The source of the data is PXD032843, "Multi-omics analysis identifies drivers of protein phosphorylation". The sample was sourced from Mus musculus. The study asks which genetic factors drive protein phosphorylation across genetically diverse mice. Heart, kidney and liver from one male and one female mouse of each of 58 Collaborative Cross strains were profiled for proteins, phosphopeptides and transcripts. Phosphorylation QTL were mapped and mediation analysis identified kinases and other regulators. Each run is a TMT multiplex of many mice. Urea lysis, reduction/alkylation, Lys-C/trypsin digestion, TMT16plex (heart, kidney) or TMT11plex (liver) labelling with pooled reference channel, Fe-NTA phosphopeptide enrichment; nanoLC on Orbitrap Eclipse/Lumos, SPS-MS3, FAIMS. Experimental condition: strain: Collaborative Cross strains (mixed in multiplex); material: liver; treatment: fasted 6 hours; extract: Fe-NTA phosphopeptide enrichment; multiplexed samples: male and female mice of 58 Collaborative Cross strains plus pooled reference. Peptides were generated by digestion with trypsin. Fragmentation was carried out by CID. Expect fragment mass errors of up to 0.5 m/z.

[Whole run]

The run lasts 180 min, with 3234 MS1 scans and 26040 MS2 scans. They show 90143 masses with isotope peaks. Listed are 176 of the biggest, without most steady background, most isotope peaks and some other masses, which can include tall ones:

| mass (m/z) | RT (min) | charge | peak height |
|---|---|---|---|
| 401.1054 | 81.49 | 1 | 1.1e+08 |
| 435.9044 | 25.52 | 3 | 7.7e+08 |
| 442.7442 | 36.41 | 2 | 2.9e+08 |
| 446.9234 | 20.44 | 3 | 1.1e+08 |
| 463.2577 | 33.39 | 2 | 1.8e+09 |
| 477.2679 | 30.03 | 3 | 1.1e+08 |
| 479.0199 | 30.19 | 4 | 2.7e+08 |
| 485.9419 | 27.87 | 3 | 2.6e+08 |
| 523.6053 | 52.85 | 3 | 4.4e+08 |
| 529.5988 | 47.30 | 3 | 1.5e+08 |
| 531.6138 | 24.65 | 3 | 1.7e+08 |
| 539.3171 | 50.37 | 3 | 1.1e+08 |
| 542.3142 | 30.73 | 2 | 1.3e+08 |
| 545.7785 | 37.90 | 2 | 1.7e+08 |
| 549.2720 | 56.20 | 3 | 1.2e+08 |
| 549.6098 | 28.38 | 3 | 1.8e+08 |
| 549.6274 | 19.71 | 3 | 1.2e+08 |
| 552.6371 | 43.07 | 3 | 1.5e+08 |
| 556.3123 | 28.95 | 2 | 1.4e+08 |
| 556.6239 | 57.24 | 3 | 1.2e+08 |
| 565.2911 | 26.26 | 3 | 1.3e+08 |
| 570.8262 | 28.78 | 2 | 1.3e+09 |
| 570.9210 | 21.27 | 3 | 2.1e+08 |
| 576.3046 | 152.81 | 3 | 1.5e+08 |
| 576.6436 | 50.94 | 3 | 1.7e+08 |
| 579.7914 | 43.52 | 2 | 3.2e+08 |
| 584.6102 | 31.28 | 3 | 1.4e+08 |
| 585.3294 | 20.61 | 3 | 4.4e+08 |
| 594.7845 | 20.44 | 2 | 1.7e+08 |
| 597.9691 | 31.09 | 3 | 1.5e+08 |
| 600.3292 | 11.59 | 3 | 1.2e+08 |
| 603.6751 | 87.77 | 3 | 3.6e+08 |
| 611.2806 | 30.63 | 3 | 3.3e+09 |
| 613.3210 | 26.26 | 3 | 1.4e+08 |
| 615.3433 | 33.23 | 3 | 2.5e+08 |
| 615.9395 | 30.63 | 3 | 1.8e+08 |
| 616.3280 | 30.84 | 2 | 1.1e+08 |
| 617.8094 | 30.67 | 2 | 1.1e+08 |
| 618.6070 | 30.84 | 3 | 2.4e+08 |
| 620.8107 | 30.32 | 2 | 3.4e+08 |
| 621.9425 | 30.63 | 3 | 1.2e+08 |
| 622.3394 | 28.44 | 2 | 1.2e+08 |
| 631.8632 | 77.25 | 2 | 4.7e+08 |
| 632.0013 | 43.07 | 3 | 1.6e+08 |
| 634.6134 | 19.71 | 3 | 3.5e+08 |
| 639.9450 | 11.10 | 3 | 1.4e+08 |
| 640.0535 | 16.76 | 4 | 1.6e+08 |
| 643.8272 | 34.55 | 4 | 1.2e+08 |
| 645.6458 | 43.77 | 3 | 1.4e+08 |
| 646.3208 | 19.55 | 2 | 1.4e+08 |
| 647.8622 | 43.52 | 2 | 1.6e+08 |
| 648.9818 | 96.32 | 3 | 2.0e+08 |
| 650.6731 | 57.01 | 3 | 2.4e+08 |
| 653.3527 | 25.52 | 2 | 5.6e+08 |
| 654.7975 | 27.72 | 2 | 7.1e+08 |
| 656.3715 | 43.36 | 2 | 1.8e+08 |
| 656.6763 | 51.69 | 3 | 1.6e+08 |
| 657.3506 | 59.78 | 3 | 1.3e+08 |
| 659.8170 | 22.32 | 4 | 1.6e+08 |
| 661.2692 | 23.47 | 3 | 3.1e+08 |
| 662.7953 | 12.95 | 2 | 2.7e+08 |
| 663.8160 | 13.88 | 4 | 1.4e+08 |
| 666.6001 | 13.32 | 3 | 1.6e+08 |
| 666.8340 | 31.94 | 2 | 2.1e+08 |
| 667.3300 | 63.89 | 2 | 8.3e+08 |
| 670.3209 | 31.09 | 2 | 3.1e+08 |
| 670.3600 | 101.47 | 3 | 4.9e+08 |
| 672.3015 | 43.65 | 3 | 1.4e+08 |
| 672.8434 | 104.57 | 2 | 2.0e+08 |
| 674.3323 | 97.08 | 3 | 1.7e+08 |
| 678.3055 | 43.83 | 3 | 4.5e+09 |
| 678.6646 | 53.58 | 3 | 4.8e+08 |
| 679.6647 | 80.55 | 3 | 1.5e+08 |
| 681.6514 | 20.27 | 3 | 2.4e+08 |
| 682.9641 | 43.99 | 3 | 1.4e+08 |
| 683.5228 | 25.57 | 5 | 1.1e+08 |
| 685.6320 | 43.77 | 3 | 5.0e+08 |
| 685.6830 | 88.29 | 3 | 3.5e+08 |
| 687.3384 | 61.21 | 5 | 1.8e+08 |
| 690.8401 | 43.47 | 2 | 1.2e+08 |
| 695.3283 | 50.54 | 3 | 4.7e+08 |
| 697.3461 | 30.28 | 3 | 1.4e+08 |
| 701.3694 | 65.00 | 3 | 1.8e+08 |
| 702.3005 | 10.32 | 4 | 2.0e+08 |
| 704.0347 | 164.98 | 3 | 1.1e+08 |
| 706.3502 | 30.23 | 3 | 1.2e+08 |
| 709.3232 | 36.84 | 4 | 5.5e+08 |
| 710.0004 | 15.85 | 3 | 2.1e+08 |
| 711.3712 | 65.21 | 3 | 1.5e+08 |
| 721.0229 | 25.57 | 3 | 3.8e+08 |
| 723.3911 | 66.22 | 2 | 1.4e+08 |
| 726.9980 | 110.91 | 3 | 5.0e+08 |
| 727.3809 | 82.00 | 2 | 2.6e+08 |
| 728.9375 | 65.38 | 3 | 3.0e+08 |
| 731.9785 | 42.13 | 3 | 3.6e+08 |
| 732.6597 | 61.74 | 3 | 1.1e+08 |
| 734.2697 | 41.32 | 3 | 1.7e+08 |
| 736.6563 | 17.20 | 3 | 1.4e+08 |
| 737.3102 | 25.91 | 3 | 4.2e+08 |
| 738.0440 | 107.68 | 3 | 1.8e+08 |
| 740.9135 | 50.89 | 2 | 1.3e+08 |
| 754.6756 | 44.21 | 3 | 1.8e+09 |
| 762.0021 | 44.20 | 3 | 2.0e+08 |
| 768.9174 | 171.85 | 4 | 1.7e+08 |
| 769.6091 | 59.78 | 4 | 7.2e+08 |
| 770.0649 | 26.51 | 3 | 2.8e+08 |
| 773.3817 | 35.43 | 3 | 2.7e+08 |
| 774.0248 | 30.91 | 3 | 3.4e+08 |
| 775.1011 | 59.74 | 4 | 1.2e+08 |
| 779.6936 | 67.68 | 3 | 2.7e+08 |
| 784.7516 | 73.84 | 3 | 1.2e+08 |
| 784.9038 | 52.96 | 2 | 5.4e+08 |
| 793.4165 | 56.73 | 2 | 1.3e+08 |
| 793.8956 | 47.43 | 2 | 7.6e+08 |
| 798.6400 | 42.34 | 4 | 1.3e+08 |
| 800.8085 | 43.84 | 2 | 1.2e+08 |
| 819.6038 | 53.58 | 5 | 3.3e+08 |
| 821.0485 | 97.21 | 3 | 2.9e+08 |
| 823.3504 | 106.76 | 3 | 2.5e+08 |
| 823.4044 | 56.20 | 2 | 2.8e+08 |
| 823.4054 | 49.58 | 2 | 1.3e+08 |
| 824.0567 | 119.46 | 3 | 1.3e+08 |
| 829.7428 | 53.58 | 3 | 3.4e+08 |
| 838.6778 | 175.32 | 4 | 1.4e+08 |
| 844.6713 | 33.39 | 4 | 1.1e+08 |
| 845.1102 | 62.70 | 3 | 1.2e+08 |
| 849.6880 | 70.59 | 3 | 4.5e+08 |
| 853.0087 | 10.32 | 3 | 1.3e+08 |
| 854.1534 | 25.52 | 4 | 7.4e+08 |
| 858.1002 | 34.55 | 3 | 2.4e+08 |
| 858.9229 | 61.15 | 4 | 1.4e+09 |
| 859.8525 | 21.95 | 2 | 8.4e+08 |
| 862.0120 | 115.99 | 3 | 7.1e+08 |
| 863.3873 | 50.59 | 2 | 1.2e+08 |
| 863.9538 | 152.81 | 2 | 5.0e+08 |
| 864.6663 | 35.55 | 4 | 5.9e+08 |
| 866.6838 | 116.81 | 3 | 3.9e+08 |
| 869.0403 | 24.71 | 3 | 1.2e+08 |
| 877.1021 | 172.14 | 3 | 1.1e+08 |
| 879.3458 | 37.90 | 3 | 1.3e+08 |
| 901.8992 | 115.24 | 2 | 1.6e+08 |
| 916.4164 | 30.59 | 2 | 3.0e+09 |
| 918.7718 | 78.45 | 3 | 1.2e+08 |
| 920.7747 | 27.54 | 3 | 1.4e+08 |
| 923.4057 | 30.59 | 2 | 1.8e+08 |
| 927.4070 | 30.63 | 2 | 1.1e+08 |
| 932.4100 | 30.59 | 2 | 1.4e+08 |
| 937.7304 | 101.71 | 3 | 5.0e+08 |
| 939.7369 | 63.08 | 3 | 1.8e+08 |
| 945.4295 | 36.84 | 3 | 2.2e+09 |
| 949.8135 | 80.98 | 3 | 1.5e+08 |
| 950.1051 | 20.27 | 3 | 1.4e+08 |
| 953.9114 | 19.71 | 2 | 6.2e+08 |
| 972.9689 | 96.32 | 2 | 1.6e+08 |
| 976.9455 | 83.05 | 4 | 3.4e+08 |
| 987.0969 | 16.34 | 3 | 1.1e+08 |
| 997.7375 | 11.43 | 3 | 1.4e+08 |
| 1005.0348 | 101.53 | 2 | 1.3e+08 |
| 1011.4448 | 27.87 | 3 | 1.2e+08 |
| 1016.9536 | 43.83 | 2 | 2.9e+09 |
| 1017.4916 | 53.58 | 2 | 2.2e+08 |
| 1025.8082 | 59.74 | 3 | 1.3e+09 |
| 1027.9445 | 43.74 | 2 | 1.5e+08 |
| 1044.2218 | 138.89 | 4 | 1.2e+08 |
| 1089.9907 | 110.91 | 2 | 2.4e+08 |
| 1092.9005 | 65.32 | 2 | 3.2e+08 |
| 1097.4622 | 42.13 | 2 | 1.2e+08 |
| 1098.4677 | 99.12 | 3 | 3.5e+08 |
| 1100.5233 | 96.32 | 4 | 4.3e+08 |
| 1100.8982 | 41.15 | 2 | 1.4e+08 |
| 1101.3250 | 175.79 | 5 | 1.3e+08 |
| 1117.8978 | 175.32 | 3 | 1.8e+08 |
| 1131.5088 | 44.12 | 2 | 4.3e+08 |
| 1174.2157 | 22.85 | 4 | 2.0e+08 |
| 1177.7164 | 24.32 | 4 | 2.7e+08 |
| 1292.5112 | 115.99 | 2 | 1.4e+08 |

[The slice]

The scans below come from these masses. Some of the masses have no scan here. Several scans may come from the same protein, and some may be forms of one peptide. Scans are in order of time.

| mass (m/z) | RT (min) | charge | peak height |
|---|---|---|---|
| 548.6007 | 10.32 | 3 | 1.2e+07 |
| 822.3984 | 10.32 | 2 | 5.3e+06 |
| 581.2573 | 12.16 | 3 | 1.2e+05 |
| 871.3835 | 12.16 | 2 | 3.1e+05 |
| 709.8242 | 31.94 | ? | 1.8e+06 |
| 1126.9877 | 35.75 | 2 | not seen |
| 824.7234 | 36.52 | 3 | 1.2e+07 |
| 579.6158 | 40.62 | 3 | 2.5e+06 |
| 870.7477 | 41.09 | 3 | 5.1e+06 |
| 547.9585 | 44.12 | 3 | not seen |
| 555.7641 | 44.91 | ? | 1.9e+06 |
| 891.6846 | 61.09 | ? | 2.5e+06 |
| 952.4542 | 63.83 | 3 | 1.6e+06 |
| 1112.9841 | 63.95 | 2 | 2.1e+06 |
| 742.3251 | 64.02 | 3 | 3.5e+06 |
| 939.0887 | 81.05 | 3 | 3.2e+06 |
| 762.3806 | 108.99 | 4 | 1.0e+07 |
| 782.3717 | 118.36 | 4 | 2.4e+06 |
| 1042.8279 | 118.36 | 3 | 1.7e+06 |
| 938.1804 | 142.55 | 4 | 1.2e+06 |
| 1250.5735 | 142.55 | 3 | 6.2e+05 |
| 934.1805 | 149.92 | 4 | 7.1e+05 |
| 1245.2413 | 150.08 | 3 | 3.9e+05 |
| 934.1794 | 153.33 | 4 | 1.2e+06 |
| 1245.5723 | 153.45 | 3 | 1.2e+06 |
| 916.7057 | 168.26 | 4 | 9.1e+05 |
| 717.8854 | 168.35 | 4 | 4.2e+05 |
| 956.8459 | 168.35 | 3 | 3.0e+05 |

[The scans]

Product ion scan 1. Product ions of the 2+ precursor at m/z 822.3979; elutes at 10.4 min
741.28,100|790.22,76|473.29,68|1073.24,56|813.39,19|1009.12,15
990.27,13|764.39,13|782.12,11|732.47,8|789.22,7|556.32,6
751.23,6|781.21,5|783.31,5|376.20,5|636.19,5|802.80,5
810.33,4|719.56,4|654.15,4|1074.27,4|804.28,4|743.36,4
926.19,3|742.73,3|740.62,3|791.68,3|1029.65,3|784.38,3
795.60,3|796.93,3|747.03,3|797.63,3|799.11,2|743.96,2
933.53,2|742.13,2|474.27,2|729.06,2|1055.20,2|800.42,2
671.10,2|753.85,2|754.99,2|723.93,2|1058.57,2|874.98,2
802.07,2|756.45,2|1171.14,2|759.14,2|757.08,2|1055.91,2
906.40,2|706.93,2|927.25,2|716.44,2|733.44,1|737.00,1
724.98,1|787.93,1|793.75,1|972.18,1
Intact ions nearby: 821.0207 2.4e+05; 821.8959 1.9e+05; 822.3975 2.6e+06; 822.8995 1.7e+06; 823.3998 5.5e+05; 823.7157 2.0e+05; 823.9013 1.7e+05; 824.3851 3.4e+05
Possible identities:
1. [+229.1629]-M[+15.9949]NQQGADT[+79.9663]PK[+229.1629], 0.99
Explained peaks: 376.20 [y1+]; 473.29 [y2+]; 654.15 [y3+]; 804.28 [b5+]; 990.27 [b7+]; 556.32 [y3-H3PO4+]; 636.19 [y3-H2O+]; 751.23 [y4-H2O+]; 813.39 [parent-H2O++]

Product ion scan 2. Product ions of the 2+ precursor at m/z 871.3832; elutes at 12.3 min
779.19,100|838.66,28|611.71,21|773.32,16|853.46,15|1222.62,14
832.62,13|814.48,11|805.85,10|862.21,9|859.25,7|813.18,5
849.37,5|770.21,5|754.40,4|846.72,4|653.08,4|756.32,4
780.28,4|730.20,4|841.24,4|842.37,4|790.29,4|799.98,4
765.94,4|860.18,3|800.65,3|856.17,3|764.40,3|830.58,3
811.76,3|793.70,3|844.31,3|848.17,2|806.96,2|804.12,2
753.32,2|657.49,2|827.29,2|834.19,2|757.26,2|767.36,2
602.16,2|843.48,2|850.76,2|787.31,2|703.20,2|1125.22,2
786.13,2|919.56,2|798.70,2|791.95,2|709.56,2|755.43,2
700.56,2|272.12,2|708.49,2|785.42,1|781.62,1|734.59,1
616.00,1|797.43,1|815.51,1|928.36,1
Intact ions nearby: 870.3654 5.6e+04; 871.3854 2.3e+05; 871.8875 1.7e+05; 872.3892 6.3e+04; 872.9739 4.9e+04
Possible identities:
1. [+42.0106]-AAPGT[+79.9663]PPPSASGGGGGEPR, 0.85
Explained peaks: 773.32 [y9+]; 844.31 [y10+]; 1222.62 [y14+]; 611.71 [y14++]; 779.19 [y17++]; 756.32 [y9-NH3+]; 827.29 [y10-NH3+]; 765.94 [y18-H3PO4++]; 805.85 [y18-H2O++]; 862.21 [parent-H2O++]; 757.26 [y9-NH3+ isotope]

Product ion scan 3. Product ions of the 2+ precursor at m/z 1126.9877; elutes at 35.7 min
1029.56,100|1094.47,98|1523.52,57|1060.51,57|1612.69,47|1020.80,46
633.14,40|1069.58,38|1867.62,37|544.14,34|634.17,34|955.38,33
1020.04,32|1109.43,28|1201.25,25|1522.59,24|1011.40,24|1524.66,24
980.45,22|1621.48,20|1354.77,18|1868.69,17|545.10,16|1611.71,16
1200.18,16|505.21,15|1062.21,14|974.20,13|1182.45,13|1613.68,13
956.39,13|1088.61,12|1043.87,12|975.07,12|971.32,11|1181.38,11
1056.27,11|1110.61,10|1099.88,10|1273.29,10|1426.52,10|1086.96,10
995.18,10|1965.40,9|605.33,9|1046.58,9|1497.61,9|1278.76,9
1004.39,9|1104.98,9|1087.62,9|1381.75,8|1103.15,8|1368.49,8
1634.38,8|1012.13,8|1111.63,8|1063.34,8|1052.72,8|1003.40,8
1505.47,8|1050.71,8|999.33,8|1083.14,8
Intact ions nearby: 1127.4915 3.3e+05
Possible identities:
1. [+229.1629]-FQQPPQPEGEEDAS[+79.9663]DGGR, 0.90
Explained peaks: 1201.25 [y11+]; 1426.52 [y13+]; 1523.52 [y14+]; 505.21 [b2+]; 633.14 [b3+]; 955.38 [b6+]; 1052.72 [b7+]; 1181.38 [b8+]; 1611.71 [b12+]; 544.14 [y6-H3PO4+]; 974.20 [y10-H3PO4+]; 1103.15 [y11-H3PO4+]; 1200.18 [y12-H3PO4+]; 1505.47 [y14-H2O+]; 1522.59 [y15-H3PO4+]; 605.33 [a3+]; 545.10 [y6-H3PO4+ isotope]; 956.39 [b6+ isotope]; 1524.66 [y14+ isotope]

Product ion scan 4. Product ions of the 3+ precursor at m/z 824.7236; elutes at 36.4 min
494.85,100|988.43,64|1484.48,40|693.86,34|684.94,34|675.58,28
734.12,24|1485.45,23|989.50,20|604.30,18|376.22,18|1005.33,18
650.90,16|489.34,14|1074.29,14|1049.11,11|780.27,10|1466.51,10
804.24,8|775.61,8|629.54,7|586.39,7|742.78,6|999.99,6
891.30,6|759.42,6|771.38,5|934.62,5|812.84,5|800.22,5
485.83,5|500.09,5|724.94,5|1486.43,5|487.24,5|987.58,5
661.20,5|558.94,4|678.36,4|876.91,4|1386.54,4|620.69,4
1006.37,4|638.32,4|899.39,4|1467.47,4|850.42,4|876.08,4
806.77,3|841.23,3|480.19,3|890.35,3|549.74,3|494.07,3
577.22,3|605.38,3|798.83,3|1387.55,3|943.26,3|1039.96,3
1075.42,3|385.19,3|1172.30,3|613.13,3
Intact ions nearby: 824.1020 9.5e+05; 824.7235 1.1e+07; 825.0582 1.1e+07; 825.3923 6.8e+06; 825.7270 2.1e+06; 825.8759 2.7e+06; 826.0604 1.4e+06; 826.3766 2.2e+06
Possible identities:
1. [+229.1629]-AADSSQSES[+79.9663]PSQPSEADIK[+229.1629], 0.95
Explained peaks: 376.22 [y1+]; 489.34 [y2+]; 604.30 [y3+]; 675.58 [y4+]; 804.24 [y5+]; 891.30 [y6+]; 988.43 [y7+]; 494.85 [y7++]; 650.90 [y10++]; 798.83 [y12++]; 487.24 [b3+]; 661.20 [b5+]; 1005.33 [b8+]; 1172.30 [b9+]; 1484.48 [b12+]; 899.39 [b15++]; 1049.11 [b18++]; 1074.29 [b9-H3PO4+]; 1386.54 [b12-H3PO4+]; 1466.51 [b12-H2O+]; 693.86 [b12-H3PO4++]; 850.42 [b15-H3PO4++]; 943.26 [b17-H3PO4++]; 999.99 [b18-H3PO4++]; 734.12 [y11++ or b12-H2O++]; 605.38 [y3+ isotope]; 989.50 [y7+ isotope]; 1006.37 [b8+ isotope]; 1075.42 [b9-H3PO4+ isotope]; 1387.55 [b12-H3PO4+ isotope]; 1485.45 [b12+ isotope]

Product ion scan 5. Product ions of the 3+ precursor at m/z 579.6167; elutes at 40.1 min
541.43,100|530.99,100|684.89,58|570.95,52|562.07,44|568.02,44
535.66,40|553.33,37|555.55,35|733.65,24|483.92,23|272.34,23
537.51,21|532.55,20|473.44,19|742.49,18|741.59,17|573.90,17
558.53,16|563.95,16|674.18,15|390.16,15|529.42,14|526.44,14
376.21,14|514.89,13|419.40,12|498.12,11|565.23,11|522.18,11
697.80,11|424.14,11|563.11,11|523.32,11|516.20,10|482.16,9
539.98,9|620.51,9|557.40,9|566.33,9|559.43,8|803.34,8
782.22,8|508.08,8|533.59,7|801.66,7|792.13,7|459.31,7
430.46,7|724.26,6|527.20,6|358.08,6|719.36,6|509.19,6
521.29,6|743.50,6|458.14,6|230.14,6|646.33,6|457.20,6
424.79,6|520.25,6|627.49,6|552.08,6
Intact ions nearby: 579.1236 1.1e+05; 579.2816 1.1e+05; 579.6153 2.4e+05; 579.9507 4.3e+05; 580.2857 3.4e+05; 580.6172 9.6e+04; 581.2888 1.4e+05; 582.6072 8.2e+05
Possible identities: no peptide assigned

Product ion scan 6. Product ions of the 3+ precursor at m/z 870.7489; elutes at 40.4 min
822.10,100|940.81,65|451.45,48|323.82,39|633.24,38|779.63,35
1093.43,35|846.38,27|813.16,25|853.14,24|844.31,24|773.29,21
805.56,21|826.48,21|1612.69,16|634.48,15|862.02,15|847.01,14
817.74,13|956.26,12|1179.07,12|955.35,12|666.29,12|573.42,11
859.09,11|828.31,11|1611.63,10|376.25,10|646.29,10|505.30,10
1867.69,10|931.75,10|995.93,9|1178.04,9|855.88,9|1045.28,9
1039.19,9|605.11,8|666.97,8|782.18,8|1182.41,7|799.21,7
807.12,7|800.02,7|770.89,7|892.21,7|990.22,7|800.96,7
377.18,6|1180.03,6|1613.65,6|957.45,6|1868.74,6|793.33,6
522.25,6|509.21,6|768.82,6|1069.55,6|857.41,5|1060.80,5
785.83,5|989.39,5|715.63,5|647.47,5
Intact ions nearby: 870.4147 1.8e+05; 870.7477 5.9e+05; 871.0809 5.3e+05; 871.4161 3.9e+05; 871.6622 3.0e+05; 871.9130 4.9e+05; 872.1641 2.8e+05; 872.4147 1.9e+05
Relative to scan 3, this peptide measures about 357.26 Da heavier. Recurring here: that scan's b2+, b3+, b6+ and b12+.
Possible identities:
1. [+229.1629]-FQQPPQPEGEEDAS[+79.9663]DGGRK[+229.1629], 0.99
Explained peaks: 376.25 [y1+]; 646.29 [y4+]; 323.82 [y4++]; 715.63 [y11++]; 828.31 [y13++]; 940.81 [y15++]; 989.39 [y16++]; 505.30 [b2+]; 633.24 [b3+]; 955.35 [b6+]; 1611.63 [b12+]; 451.45 [y7-H3PO4++]; 573.42 [y9-H3PO4++]; 666.29 [y11-H3PO4++]; 770.89 [y12-H2O++]; 779.63 [y12++ or y13-H3PO4++]; 647.47 [y4+ isotope]

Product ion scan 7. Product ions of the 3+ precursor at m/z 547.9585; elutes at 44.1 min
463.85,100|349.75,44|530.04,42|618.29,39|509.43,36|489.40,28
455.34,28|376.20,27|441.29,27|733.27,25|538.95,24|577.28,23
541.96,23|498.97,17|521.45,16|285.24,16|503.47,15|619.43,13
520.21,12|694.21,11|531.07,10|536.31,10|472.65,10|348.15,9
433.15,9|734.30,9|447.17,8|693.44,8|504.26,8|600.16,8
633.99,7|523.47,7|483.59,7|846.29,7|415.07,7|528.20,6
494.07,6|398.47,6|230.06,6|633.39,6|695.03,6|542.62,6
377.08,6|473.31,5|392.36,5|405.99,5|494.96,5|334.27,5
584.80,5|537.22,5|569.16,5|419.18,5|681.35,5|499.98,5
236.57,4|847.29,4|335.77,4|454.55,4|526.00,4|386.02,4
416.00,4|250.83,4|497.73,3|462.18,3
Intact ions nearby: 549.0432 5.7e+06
Possible identities:
1. [+229.1629]-RNS[+79.9663]EIDELK[+229.1629], 0.99
Explained peaks: 376.20 [y1+]; 489.40 [y2+]; 618.29 [y3+]; 733.27 [y4+]; 455.34 [b5++]; 577.28 [b7++]; 569.16 [b3-H3PO4+]; 285.24 [b3-H3PO4++]; 349.75 [b4-H3PO4++]; 463.85 [b6-H3PO4++]; 528.20 [b7-H3PO4++]; 584.80 [b8-H3PO4++]; 541.96 [parent-H2O+++]; 377.08 [y1+ isotope]; 619.43 [y3+ isotope]; 734.30 [y4+ isotope]

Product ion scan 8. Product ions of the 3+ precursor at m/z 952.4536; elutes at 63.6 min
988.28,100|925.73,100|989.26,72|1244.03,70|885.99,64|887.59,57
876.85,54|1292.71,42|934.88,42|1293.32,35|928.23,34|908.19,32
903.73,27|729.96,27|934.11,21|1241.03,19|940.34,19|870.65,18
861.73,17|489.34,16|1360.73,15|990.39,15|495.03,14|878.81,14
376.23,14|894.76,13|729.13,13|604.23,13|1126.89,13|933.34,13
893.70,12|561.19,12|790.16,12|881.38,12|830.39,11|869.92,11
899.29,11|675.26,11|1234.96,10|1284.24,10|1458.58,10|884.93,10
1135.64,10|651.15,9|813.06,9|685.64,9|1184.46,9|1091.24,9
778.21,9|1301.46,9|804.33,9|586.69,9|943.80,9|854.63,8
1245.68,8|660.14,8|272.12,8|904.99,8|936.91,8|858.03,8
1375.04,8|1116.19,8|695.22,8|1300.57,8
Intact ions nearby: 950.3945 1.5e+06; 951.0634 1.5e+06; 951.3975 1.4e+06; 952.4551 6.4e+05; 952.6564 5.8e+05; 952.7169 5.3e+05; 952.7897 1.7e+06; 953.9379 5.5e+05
Relative to scan 4, the neutral mass is about 383.19 Da heavier. The peaks in common include that scan's y1+, y2+, y3+, y4+, y5+, y7+ and y7++. Moved by the same mass, divided by the ion's charge: that scan's b15++ to 1091.24 (b18++ here), b18++ to 1241.03 (b21++ here).
Possible identities:
1. [+229.1629]-FVHAADSSQSES[+79.9663]PSQPSEADIK[+229.1629], 0.75
2. [+229.1629]-FVHAADSSQS[+79.9663]ESPSQPSEADIK[+229.1629], 0.10
The peaks do not settle the modification site.
Explained peaks for the leading candidate: 376.23 [y1+]; 489.34 [y2+]; 604.23 [y3+]; 675.26 [y4+]; 804.33 [y5+]; 988.28 [y7+]; 495.03 [y7++]; 1300.57 [y10+]; 586.69 [b9++]; 695.22 [b11++]; 934.88 [b15++]; 1091.24 [b18++]; 1126.89 [b19++]; 1184.46 [b20++]; 1241.03 [b21++]; 934.11 [b16-H3PO4++]; 778.21 [b12++ or b13-H3PO4++]; 870.65 [b14++ or b6+]; 989.26 [y7+ isotope]

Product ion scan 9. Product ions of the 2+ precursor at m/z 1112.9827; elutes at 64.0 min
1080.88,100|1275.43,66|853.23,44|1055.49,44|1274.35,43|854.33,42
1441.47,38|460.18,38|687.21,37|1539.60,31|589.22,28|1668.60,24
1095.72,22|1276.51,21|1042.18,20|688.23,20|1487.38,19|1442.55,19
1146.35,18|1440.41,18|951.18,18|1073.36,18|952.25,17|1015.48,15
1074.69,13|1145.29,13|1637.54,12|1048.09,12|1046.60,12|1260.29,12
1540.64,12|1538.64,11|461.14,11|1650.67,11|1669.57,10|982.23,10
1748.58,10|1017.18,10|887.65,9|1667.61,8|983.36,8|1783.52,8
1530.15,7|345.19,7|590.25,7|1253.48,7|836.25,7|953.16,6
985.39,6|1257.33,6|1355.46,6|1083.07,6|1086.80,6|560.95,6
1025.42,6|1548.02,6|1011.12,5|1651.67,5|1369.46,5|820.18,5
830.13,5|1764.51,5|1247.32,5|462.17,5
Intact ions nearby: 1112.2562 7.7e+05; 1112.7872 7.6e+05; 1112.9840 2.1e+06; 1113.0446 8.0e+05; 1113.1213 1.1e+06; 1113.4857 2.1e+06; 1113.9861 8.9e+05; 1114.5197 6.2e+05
Possible identities:
1. [+229.1629]-DDEPSGWEEPS[+79.9663]PQSISR, 0.99
Explained peaks: 687.21 [y6+]; 951.18 [y8+]; 1539.60 [y13+]; 345.19 [b1+]; 460.18 [b2+]; 589.22 [b3+]; 830.13 [b6+]; 1145.29 [b8+]; 1274.35 [b9+]; 836.25 [y7-H2O+]; 853.23 [y8-H3PO4+]; 1441.47 [y13-H3PO4+]; 1667.61 [y15-H3PO4+]; 1748.58 [y15-NH3+]; 1440.41 [b11-H3PO4+]; 1538.64 [b11+ or y14-H3PO4+]; 461.14 [b2+ isotope]; 688.23 [y6+ isotope]; 1442.55 [y13-H3PO4+ isotope]; 1540.64 [y13+ isotope]

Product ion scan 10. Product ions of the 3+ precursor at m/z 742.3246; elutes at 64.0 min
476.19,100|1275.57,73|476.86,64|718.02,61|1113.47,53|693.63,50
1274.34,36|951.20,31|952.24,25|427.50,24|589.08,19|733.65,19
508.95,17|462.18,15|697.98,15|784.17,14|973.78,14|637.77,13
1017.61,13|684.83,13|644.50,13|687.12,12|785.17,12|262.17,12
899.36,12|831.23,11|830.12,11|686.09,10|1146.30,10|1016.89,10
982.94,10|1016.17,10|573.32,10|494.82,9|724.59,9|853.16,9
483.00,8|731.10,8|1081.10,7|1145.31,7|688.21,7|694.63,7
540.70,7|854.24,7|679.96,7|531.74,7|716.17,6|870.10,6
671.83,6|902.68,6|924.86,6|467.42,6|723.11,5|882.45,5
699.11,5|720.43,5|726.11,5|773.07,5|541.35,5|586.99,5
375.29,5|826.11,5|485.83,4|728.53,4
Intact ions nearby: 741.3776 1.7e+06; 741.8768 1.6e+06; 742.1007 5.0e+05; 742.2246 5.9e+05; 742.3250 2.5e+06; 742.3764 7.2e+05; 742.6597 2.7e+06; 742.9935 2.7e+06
The same neutral mass as scan 9, in a different charge state and at about the same time. Shared peaks include scan 9's b3+, b6+, b8+, b9+, y6+ and y8+.
Possible identities:
1. [+229.1629]-DDEPSGWEEPS[+79.9663]PQSISR, 0.99
Explained peaks: 262.17 [y2+]; 462.18 [y4+]; 687.12 [y6+]; 951.20 [y8+]; 476.19 [y8++]; 540.70 [y9++]; 697.98 [y11++]; 589.08 [b3+]; 773.07 [b5+]; 830.12 [b6+]; 1016.17 [b7+]; 1145.31 [b8+]; 573.32 [b8++]; 1274.34 [b9+]; 637.77 [b9++]; 882.45 [b13++]; 531.74 [y9-H2O++]; 1016.89 [b16-H2O++]; 427.50 [y7++ or y8-H3PO4++]; 686.09 [b4+ or b10++]; 688.21 [y6+ isotope]

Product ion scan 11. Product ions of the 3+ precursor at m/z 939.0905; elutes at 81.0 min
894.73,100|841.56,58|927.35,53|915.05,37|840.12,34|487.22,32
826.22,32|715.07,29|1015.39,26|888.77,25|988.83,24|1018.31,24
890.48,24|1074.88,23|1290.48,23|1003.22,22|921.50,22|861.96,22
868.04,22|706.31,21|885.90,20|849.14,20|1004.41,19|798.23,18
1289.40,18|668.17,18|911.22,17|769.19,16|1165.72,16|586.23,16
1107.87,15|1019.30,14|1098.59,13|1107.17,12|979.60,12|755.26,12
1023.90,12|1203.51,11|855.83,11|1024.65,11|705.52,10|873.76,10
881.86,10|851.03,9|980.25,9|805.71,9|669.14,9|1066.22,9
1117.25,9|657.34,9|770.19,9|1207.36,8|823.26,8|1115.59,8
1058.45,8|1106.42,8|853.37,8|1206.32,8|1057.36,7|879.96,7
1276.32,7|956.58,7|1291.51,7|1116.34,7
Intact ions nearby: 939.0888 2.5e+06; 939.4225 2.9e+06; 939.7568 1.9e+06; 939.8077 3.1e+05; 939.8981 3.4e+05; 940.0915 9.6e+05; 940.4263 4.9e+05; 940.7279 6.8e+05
Possible identities:
1. [+229.1629]-DQLPDGYSTTPGGT[+79.9663]LYATT[+79.9663]PGGTR, 0.40
2. [+229.1629]-DQLPDGYSTT[+79.9663]PGGTLYATT[+79.9663]PGGTR, 0.25
3. [+229.1629]-DQLPDGYSTTPGGTLY[+79.9663]ATT[+79.9663]PGGTR, 0.10
4. [+229.1629]-DQLPDGYS[+79.9663]TTPGGTLYATT[+79.9663]PGGTR, 0.05
The peaks do not settle the modification site.
Explained peaks for the leading candidate: 487.22 [y5+]; 668.17 [y6+]; 769.19 [y7+]; 840.12 [y8+]; 1003.22 [y9+]; 1116.34 [y10+]; 706.31 [y13++]; 805.71 [y15++]; 855.83 [y16++]; 1115.59 [y21++]; 586.23 [b3+]; 798.23 [b5+]; 1018.31 [b7+]; 1206.32 [b9+]; 988.83 [b16++]; 1023.90 [b17++]; 1074.88 [b18++]; 657.34 [y13-H3PO4++]; 1106.42 [y21-H2O++]; 1290.48 [b10-NH3+]; 669.14 [y6+ isotope]; 770.19 [y7+ isotope]; 1019.30 [b7+ isotope]; 1291.51 [b10-NH3+ isotope]

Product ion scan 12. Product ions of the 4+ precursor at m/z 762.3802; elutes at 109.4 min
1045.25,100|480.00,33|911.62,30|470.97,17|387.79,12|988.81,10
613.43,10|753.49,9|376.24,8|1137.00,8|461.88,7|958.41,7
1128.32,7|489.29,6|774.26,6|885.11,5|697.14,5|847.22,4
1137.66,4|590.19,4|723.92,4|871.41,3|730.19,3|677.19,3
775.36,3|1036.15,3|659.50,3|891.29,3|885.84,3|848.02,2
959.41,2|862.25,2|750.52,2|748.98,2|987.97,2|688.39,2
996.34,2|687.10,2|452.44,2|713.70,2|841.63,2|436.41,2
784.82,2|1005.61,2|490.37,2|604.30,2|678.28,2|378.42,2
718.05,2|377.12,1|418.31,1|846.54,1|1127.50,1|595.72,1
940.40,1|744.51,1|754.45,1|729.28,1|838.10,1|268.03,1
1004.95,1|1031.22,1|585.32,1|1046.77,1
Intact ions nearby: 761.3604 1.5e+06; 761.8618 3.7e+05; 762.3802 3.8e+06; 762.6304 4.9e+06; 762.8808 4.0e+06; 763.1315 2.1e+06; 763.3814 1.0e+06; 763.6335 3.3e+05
Possible identities:
1. [+229.1629]-S[+79.9663]PGSGSQSSGWHEVEPGLPSPSTLK[+229.1629], 0.25
2. [+229.1629]-SPGSGSQSS[+79.9663]GWHEVEPGLPSPSTLK[+229.1629], 0.20
3. [+229.1629]-SPGSGS[+79.9663]QSSGWHEVEPGLPSPSTLK[+229.1629], 0.15
4. [+229.1629]-SPGS[+79.9663]GSQSSGWHEVEPGLPSPSTLK[+229.1629], 0.15
The peaks do not settle the modification site.
Explained peaks for the leading candidate: 376.24 [y1+]; 489.29 [y2+]; 590.19 [y3+]; 774.26 [y5+]; 387.79 [y5++]; 958.41 [y7+]; 480.00 [y7++]; 613.43 [y10++]; 911.62 [b15++]; 988.81 [b17++]; 1045.25 [b18++]; 1137.00 [b20++]; 862.25 [b15-H3PO4++]; 470.97 [y2-H2O+ or y7-H2O++]; 377.12 [y1+ isotope]; 490.37 [y2+ isotope]; 775.36 [y5+ isotope]; 959.41 [y7+ isotope]

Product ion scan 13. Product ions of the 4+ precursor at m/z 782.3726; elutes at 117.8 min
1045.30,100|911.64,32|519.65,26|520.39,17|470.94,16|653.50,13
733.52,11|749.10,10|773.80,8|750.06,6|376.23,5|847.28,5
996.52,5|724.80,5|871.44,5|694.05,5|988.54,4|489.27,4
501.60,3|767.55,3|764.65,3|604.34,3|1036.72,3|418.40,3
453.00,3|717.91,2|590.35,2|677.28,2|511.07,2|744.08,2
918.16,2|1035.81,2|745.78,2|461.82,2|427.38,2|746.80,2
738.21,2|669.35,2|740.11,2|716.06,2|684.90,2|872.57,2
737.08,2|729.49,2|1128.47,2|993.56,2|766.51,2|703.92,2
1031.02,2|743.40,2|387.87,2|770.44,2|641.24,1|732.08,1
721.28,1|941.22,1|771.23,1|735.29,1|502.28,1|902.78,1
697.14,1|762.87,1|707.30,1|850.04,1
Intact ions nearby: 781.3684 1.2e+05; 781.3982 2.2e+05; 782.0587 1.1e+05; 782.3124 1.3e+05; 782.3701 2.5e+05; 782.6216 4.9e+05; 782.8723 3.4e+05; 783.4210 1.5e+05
Possible identities:
1. [+229.1629]-S[+79.9663]PGSGSQSSGWHEVEPGLPS[+79.9663]PSTLK[+229.1629], 0.50
2. [+229.1629]-SPGS[+79.9663]GSQSSGWHEVEPGLPS[+79.9663]PSTLK[+229.1629], 0.15
3. [+229.1629]-SPGSGS[+79.9663]QSSGWHEVEPGLPS[+79.9663]PSTLK[+229.1629], 0.10
4. [+229.1629]-SPGSGSQS[+79.9663]SGWHEVEPGLPS[+79.9663]PSTLK[+229.1629], 0.10
The peaks do not settle the modification site.
Explained peaks for the leading candidate: 376.23 [y1+]; 489.27 [y2+]; 590.35 [y3+]; 519.65 [y7++]; 653.50 [y10++]; 717.91 [y11++]; 767.55 [y12++]; 911.64 [b15++]; 988.54 [b17++]; 1045.30 [b18++]; 470.94 [y7-H3PO4++]; 604.34 [y10-H3PO4++]

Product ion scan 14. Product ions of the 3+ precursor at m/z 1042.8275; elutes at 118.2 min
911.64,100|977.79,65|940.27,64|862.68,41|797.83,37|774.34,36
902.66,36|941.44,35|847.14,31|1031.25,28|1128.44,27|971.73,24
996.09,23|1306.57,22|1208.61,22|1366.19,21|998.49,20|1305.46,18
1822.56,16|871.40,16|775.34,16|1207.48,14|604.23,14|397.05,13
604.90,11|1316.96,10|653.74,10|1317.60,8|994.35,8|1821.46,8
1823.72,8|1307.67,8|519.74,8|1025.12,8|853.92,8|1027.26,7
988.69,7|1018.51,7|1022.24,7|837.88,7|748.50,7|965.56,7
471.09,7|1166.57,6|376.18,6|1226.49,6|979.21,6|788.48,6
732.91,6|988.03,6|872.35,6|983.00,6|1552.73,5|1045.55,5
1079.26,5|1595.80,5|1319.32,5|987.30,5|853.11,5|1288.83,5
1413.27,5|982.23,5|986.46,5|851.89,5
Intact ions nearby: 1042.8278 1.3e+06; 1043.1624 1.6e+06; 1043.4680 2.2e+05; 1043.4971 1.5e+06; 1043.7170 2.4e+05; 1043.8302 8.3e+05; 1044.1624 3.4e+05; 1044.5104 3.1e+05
Possible identities:
1. [+229.1629]-S[+79.9663]PGSGSQSSGWHEVEPGLPS[+79.9663]PSTLK[+229.1629], 0.65
2. [+229.1629]-SPGS[+79.9663]GSQSSGWHEVEPGLPS[+79.9663]PSTLK[+229.1629], 0.10
3. [+229.1629]-SPGSGS[+79.9663]QSSGWHEVEPGLPS[+79.9663]PSTLK[+229.1629], 0.10
The peaks do not settle the modification site.
Explained peaks for the leading candidate: 376.18 [y1+]; 774.34 [y5+]; 519.74 [y7++]; 1208.61 [y9+]; 604.90 [y9++]; 1305.46 [y10+]; 653.74 [y10++]; 1022.24 [y16++]; 1288.83 [y22++]; 1317.60 [y23++]; 397.05 [b1+]; 732.91 [b12++]; 847.14 [b14++]; 1821.46 [b15+]; 911.64 [b15++]; 1319.32 [b23++]; 940.27 [y7-H3PO4+]; 604.23 [y10-H3PO4++]; 986.46 [b9-H3PO4+]; 748.50 [b13-H3PO4++]; 837.88 [b14-H2O++]; 862.68 [b15-H3PO4++]; 996.09 [b18-H3PO4++]; 1128.44 [b20-H3PO4++]; 797.83 [b14-H3PO4++ or b13++]; 902.66 [b15-H2O++ or b15-NH3++]; 1207.48 [y10-H3PO4+ or y20-H2O++]; 775.34 [y5+ isotope]

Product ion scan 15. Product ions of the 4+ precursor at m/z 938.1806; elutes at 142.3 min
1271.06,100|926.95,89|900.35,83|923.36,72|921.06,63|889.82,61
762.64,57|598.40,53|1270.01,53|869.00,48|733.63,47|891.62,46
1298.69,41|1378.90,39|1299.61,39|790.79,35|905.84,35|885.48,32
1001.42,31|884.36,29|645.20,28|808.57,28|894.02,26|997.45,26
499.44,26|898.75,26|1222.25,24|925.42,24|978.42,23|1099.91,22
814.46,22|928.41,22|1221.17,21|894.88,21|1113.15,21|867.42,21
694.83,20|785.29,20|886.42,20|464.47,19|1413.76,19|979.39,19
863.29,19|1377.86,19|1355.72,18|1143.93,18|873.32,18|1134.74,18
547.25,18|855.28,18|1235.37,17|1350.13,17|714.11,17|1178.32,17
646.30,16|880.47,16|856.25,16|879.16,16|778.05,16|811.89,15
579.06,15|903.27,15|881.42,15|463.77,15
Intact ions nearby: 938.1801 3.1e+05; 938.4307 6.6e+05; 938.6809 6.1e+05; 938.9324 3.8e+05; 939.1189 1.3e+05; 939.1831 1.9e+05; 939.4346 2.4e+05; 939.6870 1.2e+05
Possible identities:
1. [+229.1629]-VSQTPIAAGTGPNFSLSDLESSSYYSM[+15.9949]S[+79.9663]PGAM[+15.9949]R, 0.60
2. [+229.1629]-VSQTPIAAGTGPNFSLSDLESSSYYS[+79.9663]M[+15.9949]SPGAM[+15.9949]R, 0.05
The peaks do not settle the modification site.
Explained peaks for the leading candidate: 547.25 [y5+]; 714.11 [y6+]; 1221.17 [y21++]; 1270.01 [y22++]; 645.20 [b4+]; 855.28 [b6+]; 997.45 [b8+]

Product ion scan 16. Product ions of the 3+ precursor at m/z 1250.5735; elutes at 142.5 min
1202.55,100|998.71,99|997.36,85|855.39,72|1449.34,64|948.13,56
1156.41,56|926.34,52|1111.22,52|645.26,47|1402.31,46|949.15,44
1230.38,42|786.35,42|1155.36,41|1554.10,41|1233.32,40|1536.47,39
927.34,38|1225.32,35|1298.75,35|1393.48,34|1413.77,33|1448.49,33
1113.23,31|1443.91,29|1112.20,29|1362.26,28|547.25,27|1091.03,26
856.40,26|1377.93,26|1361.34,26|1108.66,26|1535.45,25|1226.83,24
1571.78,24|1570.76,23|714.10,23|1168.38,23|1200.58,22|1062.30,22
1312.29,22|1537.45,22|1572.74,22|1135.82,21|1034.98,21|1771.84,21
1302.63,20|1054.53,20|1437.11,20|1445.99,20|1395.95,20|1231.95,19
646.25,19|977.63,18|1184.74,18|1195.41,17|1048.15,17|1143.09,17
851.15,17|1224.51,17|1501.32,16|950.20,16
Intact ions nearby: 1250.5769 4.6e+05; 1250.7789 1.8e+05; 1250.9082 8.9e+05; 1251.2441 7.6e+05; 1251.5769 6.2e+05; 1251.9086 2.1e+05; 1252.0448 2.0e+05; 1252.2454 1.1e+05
Possible identities:
1. [+229.1629]-VSQTPIAAGTGPNFSLSDLESSSYYSM[+15.9949]S[+79.9663]PGAM[+15.9949]R, 0.80
Explained peaks: 714.10 [y6+]; 948.13 [y8+]; 1111.22 [y9+]; 1361.34 [y11+]; 1535.45 [y13+]; 645.26 [b4+]; 855.39 [b6+]; 926.34 [b7+]; 997.36 [b8+]; 1054.53 [b9+]; 1570.76 [b14+]; 1195.41 [b22++ or b11-NH3+]; 1448.49 [y12+ or y27++]; 646.25 [b4+ isotope]; 856.40 [b6+ isotope]; 927.34 [b7+ isotope]; 1112.20 [y9+ isotope]; 1571.78 [b14+ isotope]

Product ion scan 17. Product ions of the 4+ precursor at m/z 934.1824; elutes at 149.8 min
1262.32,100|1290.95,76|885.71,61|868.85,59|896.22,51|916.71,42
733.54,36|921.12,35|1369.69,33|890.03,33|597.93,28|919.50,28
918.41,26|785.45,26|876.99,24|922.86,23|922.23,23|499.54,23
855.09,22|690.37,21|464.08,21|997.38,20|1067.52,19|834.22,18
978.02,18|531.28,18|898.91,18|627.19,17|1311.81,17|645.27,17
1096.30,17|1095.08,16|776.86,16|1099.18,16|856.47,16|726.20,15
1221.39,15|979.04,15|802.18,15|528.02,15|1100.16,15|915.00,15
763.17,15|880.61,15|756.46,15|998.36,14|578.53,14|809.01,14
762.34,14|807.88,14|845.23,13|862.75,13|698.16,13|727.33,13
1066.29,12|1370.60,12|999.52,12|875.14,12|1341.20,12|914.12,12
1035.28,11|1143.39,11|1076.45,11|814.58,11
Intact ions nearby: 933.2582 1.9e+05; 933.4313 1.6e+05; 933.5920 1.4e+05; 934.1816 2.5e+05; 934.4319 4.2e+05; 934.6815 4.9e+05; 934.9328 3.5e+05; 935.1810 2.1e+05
Possible identities:
1. [+229.1629]-VSQTPIAAGTGPNFSLSDLESSSYYSM[+15.9949]S[+79.9663]PGAMR, 0.80
Explained peaks: 531.28 [y5+]; 698.16 [y6+]; 845.23 [y7+]; 645.27 [b4+]; 885.71 [b16++]; 834.22 [y8-H3PO4+]; 997.38 [y9-H3PO4+]; 890.03 [y16-H3PO4++]; 1099.18 [b20-H2O++]; 998.36 [y9-H3PO4+ isotope]

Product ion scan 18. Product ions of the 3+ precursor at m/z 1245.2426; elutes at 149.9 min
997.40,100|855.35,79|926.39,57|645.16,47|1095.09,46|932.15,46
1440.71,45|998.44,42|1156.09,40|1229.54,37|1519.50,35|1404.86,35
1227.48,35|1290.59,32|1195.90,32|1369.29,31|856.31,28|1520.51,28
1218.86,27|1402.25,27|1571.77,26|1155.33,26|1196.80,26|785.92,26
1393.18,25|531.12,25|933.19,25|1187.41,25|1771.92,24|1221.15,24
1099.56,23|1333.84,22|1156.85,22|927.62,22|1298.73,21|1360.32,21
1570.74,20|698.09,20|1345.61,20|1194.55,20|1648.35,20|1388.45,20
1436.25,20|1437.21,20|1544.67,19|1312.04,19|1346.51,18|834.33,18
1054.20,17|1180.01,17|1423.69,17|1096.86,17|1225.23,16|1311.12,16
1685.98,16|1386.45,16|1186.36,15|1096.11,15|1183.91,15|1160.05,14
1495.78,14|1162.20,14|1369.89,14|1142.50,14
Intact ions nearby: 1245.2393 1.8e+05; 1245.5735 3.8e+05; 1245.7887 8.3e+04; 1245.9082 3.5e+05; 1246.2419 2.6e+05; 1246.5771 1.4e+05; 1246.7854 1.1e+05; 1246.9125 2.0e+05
Possible identities:
1. [+229.1629]-VSQTPIAAGTGPNFSLSDLESSSYYSM[+15.9949]S[+79.9663]PGAMR, 0.60
2. [+229.1629]-VSQTPIAAGTGPNFSLSDLESSSYYSMS[+79.9663]PGAM[+15.9949]R, 0.15
3. [+229.1629]-VSQTPIAAGTGPNFSLSDLESSS[+79.9663]YYSM[+15.9949]SPGAMR, 0.05
4. [+229.1629]-VSQTPIAAGTGPNFSLSDLESSSYYS[+79.9663]M[+15.9949]SPGAMR, 0.05
The peaks do not settle the modification site.
Explained peaks for the leading candidate: 531.12 [y5+]; 698.09 [y6+]; 932.15 [y8+]; 1095.09 [y9+]; 1519.50 [y13+]; 1648.35 [y14+]; 1156.09 [y20++]; 1369.29 [y25++]; 1404.86 [y26++]; 645.16 [b4+]; 855.35 [b6+]; 926.39 [b7+]; 997.40 [b8+]; 1155.33 [b10+]; 1423.69 [b13+]; 1570.74 [b14+]; 785.92 [b14++]; 834.33 [y8-H3PO4+]; 1194.55 [b11-H2O+]; 1142.50 [b21-H2O++]; 1229.54 [b23-H2O++]; 1311.12 [b24-H2O++]; 1436.25 [b26-H2O++]; 856.31 [b6+ isotope]; 933.19 [y8+ isotope]; 998.44 [b8+ isotope]; 1096.11 [y9+ isotope]; 1520.51 [y13+ isotope]

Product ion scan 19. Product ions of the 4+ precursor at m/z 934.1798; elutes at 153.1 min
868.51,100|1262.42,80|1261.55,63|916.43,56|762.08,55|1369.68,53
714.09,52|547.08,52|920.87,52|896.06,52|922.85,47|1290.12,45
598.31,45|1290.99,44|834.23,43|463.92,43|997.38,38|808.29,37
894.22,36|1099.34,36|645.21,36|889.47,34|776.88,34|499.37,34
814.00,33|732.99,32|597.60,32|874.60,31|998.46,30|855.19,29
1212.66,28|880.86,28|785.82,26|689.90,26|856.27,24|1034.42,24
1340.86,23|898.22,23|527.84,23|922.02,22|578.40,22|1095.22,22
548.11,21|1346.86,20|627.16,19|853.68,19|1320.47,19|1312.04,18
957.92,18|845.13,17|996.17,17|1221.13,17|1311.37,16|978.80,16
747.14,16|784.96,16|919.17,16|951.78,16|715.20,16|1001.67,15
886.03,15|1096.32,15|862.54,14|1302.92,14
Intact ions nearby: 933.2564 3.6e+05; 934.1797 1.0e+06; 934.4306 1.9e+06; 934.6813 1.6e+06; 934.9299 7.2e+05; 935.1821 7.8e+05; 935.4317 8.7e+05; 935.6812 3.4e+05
Possible identities:
1. [+229.1629]-VSQTPIAAGTGPNFSLSDLESSSYYSMS[+79.9663]PGAM[+15.9949]R, 0.80
Explained peaks: 547.08 [y5+]; 714.09 [y6+]; 845.13 [y7+]; 1095.22 [y9+]; 1261.55 [y22++]; 1290.12 [y23++]; 1340.86 [y24++]; 645.21 [b4+]; 855.19 [b6+]; 527.84 [b9++]; 886.03 [b16++]; 747.14 [y7-H3PO4+]; 834.23 [y8-H3PO4+]; 627.16 [b4-H2O+]; 1034.42 [b19-H2O++]; 997.38 [b8+ or y9-H3PO4+]; 1320.47 [b24++ or y25-H3PO4++]; 548.11 [y5+ isotope]; 715.20 [y6+ isotope]; 1096.32 [y9+ isotope]

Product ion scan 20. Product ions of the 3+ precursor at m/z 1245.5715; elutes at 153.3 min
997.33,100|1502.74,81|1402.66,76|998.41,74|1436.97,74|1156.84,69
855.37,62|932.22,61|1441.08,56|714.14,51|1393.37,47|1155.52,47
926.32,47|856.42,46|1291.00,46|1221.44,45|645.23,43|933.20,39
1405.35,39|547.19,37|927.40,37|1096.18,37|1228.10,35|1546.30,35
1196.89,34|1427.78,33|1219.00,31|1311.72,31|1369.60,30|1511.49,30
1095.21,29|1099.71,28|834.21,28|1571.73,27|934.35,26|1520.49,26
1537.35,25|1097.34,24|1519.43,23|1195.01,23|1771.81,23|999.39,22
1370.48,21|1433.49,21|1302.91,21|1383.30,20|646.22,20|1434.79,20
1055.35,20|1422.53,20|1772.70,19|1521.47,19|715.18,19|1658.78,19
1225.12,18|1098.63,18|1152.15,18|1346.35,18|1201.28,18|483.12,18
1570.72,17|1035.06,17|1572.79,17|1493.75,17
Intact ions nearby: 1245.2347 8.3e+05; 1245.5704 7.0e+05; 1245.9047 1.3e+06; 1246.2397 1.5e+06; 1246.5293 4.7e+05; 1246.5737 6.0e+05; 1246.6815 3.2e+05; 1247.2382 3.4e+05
Possible identities:
1. [+229.1629]-VSQTPIAAGTGPNFSLSDLESSSYYSMS[+79.9663]PGAM[+15.9949]R picked at isotope +1, 0.35
2. [+229.1629]-VSQ[+0.9840]TPIAAGTGPNFSLSDLESSSYYSMS[+79.9663]PGAM[+15.9949]R, 0.20
3. [+229.1629]-VSQTPIAAGTGPN[+0.9840]FSLSDLESSSYYSMS[+79.9663]PGAM[+15.9949]R, 0.20
The 1 Da shift has two readings: isotope or deamidation.
Explained peaks for the leading candidate: 547.19 [y5+]; 714.14 [y6+]; 932.22 [y8+]; 1095.21 [y9+]; 1519.43 [y13+]; 645.23 [b4+]; 855.37 [b6+]; 926.32 [b7+]; 1155.52 [b10+]; 1570.72 [b14+]; 1195.01 [b22++]; 834.21 [y8-H3PO4+]; 997.33 [y9-H3PO4+ or b8+]; 646.22 [b4+ isotope]; 715.18 [y6+ isotope]; 933.20 [y8+ isotope]; 1520.49 [y13+ isotope]

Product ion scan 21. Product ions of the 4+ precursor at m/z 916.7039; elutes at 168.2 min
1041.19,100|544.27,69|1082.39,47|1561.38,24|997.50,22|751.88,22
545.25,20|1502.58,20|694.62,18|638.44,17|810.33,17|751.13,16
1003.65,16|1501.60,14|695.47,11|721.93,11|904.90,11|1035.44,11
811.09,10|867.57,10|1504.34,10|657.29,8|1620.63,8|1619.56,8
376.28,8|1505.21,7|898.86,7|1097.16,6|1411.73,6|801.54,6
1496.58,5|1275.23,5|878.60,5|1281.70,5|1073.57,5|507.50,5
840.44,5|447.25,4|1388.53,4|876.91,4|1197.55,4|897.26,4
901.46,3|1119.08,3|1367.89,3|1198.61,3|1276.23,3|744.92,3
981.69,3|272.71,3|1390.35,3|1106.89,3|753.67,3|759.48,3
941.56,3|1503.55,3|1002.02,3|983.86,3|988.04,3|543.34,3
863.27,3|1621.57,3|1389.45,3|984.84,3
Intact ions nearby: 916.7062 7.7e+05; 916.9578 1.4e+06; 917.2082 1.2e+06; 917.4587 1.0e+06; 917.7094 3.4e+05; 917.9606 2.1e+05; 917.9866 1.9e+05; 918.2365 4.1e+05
Possible identities:
1. [+229.1629]-GGSPY[+79.9663]NQFDIIPGDTLGGHTGPAGDSWLPAK[+229.1629], 0.65
2. [+229.1629]-GGS[+79.9663]PYNQFDIIPGDTLGGHTGPAGDSWLPAK[+229.1629], 0.25
The peaks do not settle the modification site.
Explained peaks for the leading candidate: 376.28 [y1+]; 447.25 [y2+]; 544.27 [y3+]; 272.71 [y3++]; 657.29 [y4+]; 840.44 [y15++]; 1082.39 [y20++]; 721.93 [y20+++]; 759.48 [y21+++]; 1390.35 [y25++]; 638.44 [b9++]; 1388.53 [b10+]; 1501.60 [b11+]; 1197.55 [b21++]; 1281.70 [b23++]; 1367.89 [b25++]; 1504.34 [b27++]; 983.86 [b16-H2O++]; 1041.19 [b18-H2O++]; 545.25 [y3+ isotope]; 1389.45 [b10+ isotope]

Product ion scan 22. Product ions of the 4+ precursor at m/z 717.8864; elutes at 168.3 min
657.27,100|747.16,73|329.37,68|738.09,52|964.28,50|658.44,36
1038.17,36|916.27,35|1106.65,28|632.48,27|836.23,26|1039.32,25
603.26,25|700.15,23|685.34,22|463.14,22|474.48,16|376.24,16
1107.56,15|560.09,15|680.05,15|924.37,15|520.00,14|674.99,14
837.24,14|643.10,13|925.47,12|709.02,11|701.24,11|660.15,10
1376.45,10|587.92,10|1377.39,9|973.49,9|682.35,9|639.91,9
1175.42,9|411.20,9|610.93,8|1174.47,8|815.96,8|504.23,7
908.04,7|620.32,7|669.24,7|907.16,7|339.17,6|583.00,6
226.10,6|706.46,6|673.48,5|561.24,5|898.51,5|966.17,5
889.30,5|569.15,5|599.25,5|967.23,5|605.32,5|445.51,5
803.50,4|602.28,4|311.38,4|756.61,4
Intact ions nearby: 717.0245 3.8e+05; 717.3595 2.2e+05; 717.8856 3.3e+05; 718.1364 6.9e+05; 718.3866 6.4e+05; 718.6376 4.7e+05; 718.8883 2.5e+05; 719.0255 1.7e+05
Possible identities:
1. [+229.1629]-T[+79.9663]PPC[+57.0215]C[+57.0215]LPQIPGVTTLPAVPPSK[+229.1629], 0.99
Explained peaks: 376.24 [y1+]; 463.14 [y2+]; 560.09 [y3+]; 657.27 [y4+]; 329.37 [y4++]; 924.37 [y7+]; 620.32 [y10++]; 803.50 [y14++]; 411.20 [b1+]; 605.32 [b3+]; 1038.17 [b6+]; 1376.45 [b9+]; 1106.65 [b18++]; 747.16 [y13++ or b4-H2O+]; 916.27 [b14++ or y16++]; 561.24 [y3+ isotope]; 658.44 [y4+ isotope]; 1039.32 [b6+ isotope]; 1377.39 [b9+ isotope]

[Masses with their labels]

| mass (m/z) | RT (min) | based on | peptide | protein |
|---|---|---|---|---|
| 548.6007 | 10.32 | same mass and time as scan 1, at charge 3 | [+229.1629]-M[+15.9949]NQQGADT[+79.9663]PK[+229.1629] | Sec14l2 |
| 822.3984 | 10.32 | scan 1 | [+229.1629]-M[+15.9949]NQQGADT[+79.9663]PK[+229.1629] | Sec14l2 |
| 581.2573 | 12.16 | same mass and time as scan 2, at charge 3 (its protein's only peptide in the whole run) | [+42.0106]-AAPGT[+79.9663]PPPSASGGGGGEPR | Tymp (rests on one peptide) |
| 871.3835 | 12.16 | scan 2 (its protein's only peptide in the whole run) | [+42.0106]-AAPGT[+79.9663]PPPSASGGGGGEPR | Tymp (rests on one peptide) |
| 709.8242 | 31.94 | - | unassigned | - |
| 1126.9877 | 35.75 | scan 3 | [+229.1629]-FQQPPQPEGEEDAS[+79.9663]DGGR | Nsun2 |
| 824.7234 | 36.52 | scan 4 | [+229.1629]-AADSSQSES[+79.9663]PSQPSEADIK[+229.1629] | Nfia |
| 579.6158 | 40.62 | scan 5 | unassigned | - |
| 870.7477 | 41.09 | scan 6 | [+229.1629]-FQQPPQPEGEEDAS[+79.9663]DGGRK[+229.1629] | Nsun2 |
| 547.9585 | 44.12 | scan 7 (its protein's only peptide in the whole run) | [+229.1629]-RNS[+79.9663]EIDELK[+229.1629] | Pcnt (rests on one peptide) |
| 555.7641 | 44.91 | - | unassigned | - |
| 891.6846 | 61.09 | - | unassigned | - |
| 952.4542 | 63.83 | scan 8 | [+229.1629]-FVHAADSSQSES[+79.9663]PSQPSEADIK[+229.1629] (site uncertain) | Nfia |
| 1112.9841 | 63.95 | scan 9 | [+229.1629]-DDEPSGWEEPS[+79.9663]PQSISR | Tnrc6b |
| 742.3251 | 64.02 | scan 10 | [+229.1629]-DDEPSGWEEPS[+79.9663]PQSISR | Tnrc6b |
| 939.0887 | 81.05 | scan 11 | [+229.1629]-DQLPDGYSTTPGGT[+79.9663]LYATT[+79.9663]PGGTR (site uncertain) | Eif4ebp3 |
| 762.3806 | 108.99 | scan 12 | [+229.1629]-S[+79.9663]PGSGSQSSGWHEVEPGLPSPSTLK[+229.1629] (only a guess) | Nfia, if the peptide is right |
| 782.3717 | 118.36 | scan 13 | [+229.1629]-S[+79.9663]PGSGSQSSGWHEVEPGLPS[+79.9663]PSTLK[+229.1629] (only a guess) | Nfia, if the peptide is right |
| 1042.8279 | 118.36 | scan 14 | [+229.1629]-S[+79.9663]PGSGSQSSGWHEVEPGLPS[+79.9663]PSTLK[+229.1629] (site uncertain) | Nfia |
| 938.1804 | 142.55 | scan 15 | [+229.1629]-VSQTPIAAGTGPNFSLSDLESSSYYSM[+15.9949]S[+79.9663]PGAM[+15.9949]R (uncertain) | Nfia, if the peptide is right |
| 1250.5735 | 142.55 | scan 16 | [+229.1629]-VSQTPIAAGTGPNFSLSDLESSSYYSM[+15.9949]S[+79.9663]PGAM[+15.9949]R (uncertain) | Nfia, if the peptide is right |
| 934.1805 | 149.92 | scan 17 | [+229.1629]-VSQTPIAAGTGPNFSLSDLESSSYYSM[+15.9949]S[+79.9663]PGAMR (uncertain) | Nfia, if the peptide is right |
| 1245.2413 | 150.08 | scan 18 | [+229.1629]-VSQTPIAAGTGPNFSLSDLESSSYYSM[+15.9949]S[+79.9663]PGAMR (site uncertain) | Nfia |
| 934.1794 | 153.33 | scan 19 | [+229.1629]-VSQTPIAAGTGPNFSLSDLESSSYYSMS[+79.9663]PGAM[+15.9949]R (uncertain) | Nfia, if the peptide is right |
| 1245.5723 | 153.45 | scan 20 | [+229.1629]-VSQTPIAAGTGPNFSLSDLESSSYYSMS[+79.9663]PGAM[+15.9949]R picked at isotope +1 (only a guess) | Nfia, if the peptide is right |
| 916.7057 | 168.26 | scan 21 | [+229.1629]-GGSPY[+79.9663]NQFDIIPGDTLGGHTGPAGDSWLPAK[+229.1629] (site uncertain) | Tnrc6b |
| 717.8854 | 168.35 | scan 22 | [+229.1629]-T[+79.9663]PPC[+57.0215]C[+57.0215]LPQIPGVTTLPAVPPSK[+229.1629] | Eif4ebp3 |
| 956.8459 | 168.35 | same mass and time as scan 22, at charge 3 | [+229.1629]-T[+79.9663]PPC[+57.0215]C[+57.0215]LPQIPGVTTLPAVPPSK[+229.1629] | Eif4ebp3 |

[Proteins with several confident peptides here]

- Scans 3 and 6: 2 peptides of RNA cytosine C(5)-methyltransferase NSUN2 (Nsun2, Q1HFZ0). These scans cover residues 10-28 of its 757 residues.
- Scans 4, 8, 14 and 18: 4 peptides of Nuclear factor 1 A-type (Nfia, Q02780). These scans cover residues 205-226, 254-286 and 323-347 of its 532 residues. Scans 12, 13, 15, 16, 17, 19 and 20 may belong here too.
- Scans 9, 10 and 21: 2 peptides of Trinucleotide repeat-containing gene 6B protein (Tnrc6b, Q8BKI2). These scans cover residues 903-919 and 1407-1437 of its 1810 residues.
- Scans 11 and 22: 2 peptides of Eukaryotic translation initiation factor 4E-binding protein 3 (Eif4ebp3, Q80VV3). These scans cover residues 14-37 and 56-77 of its 101 residues.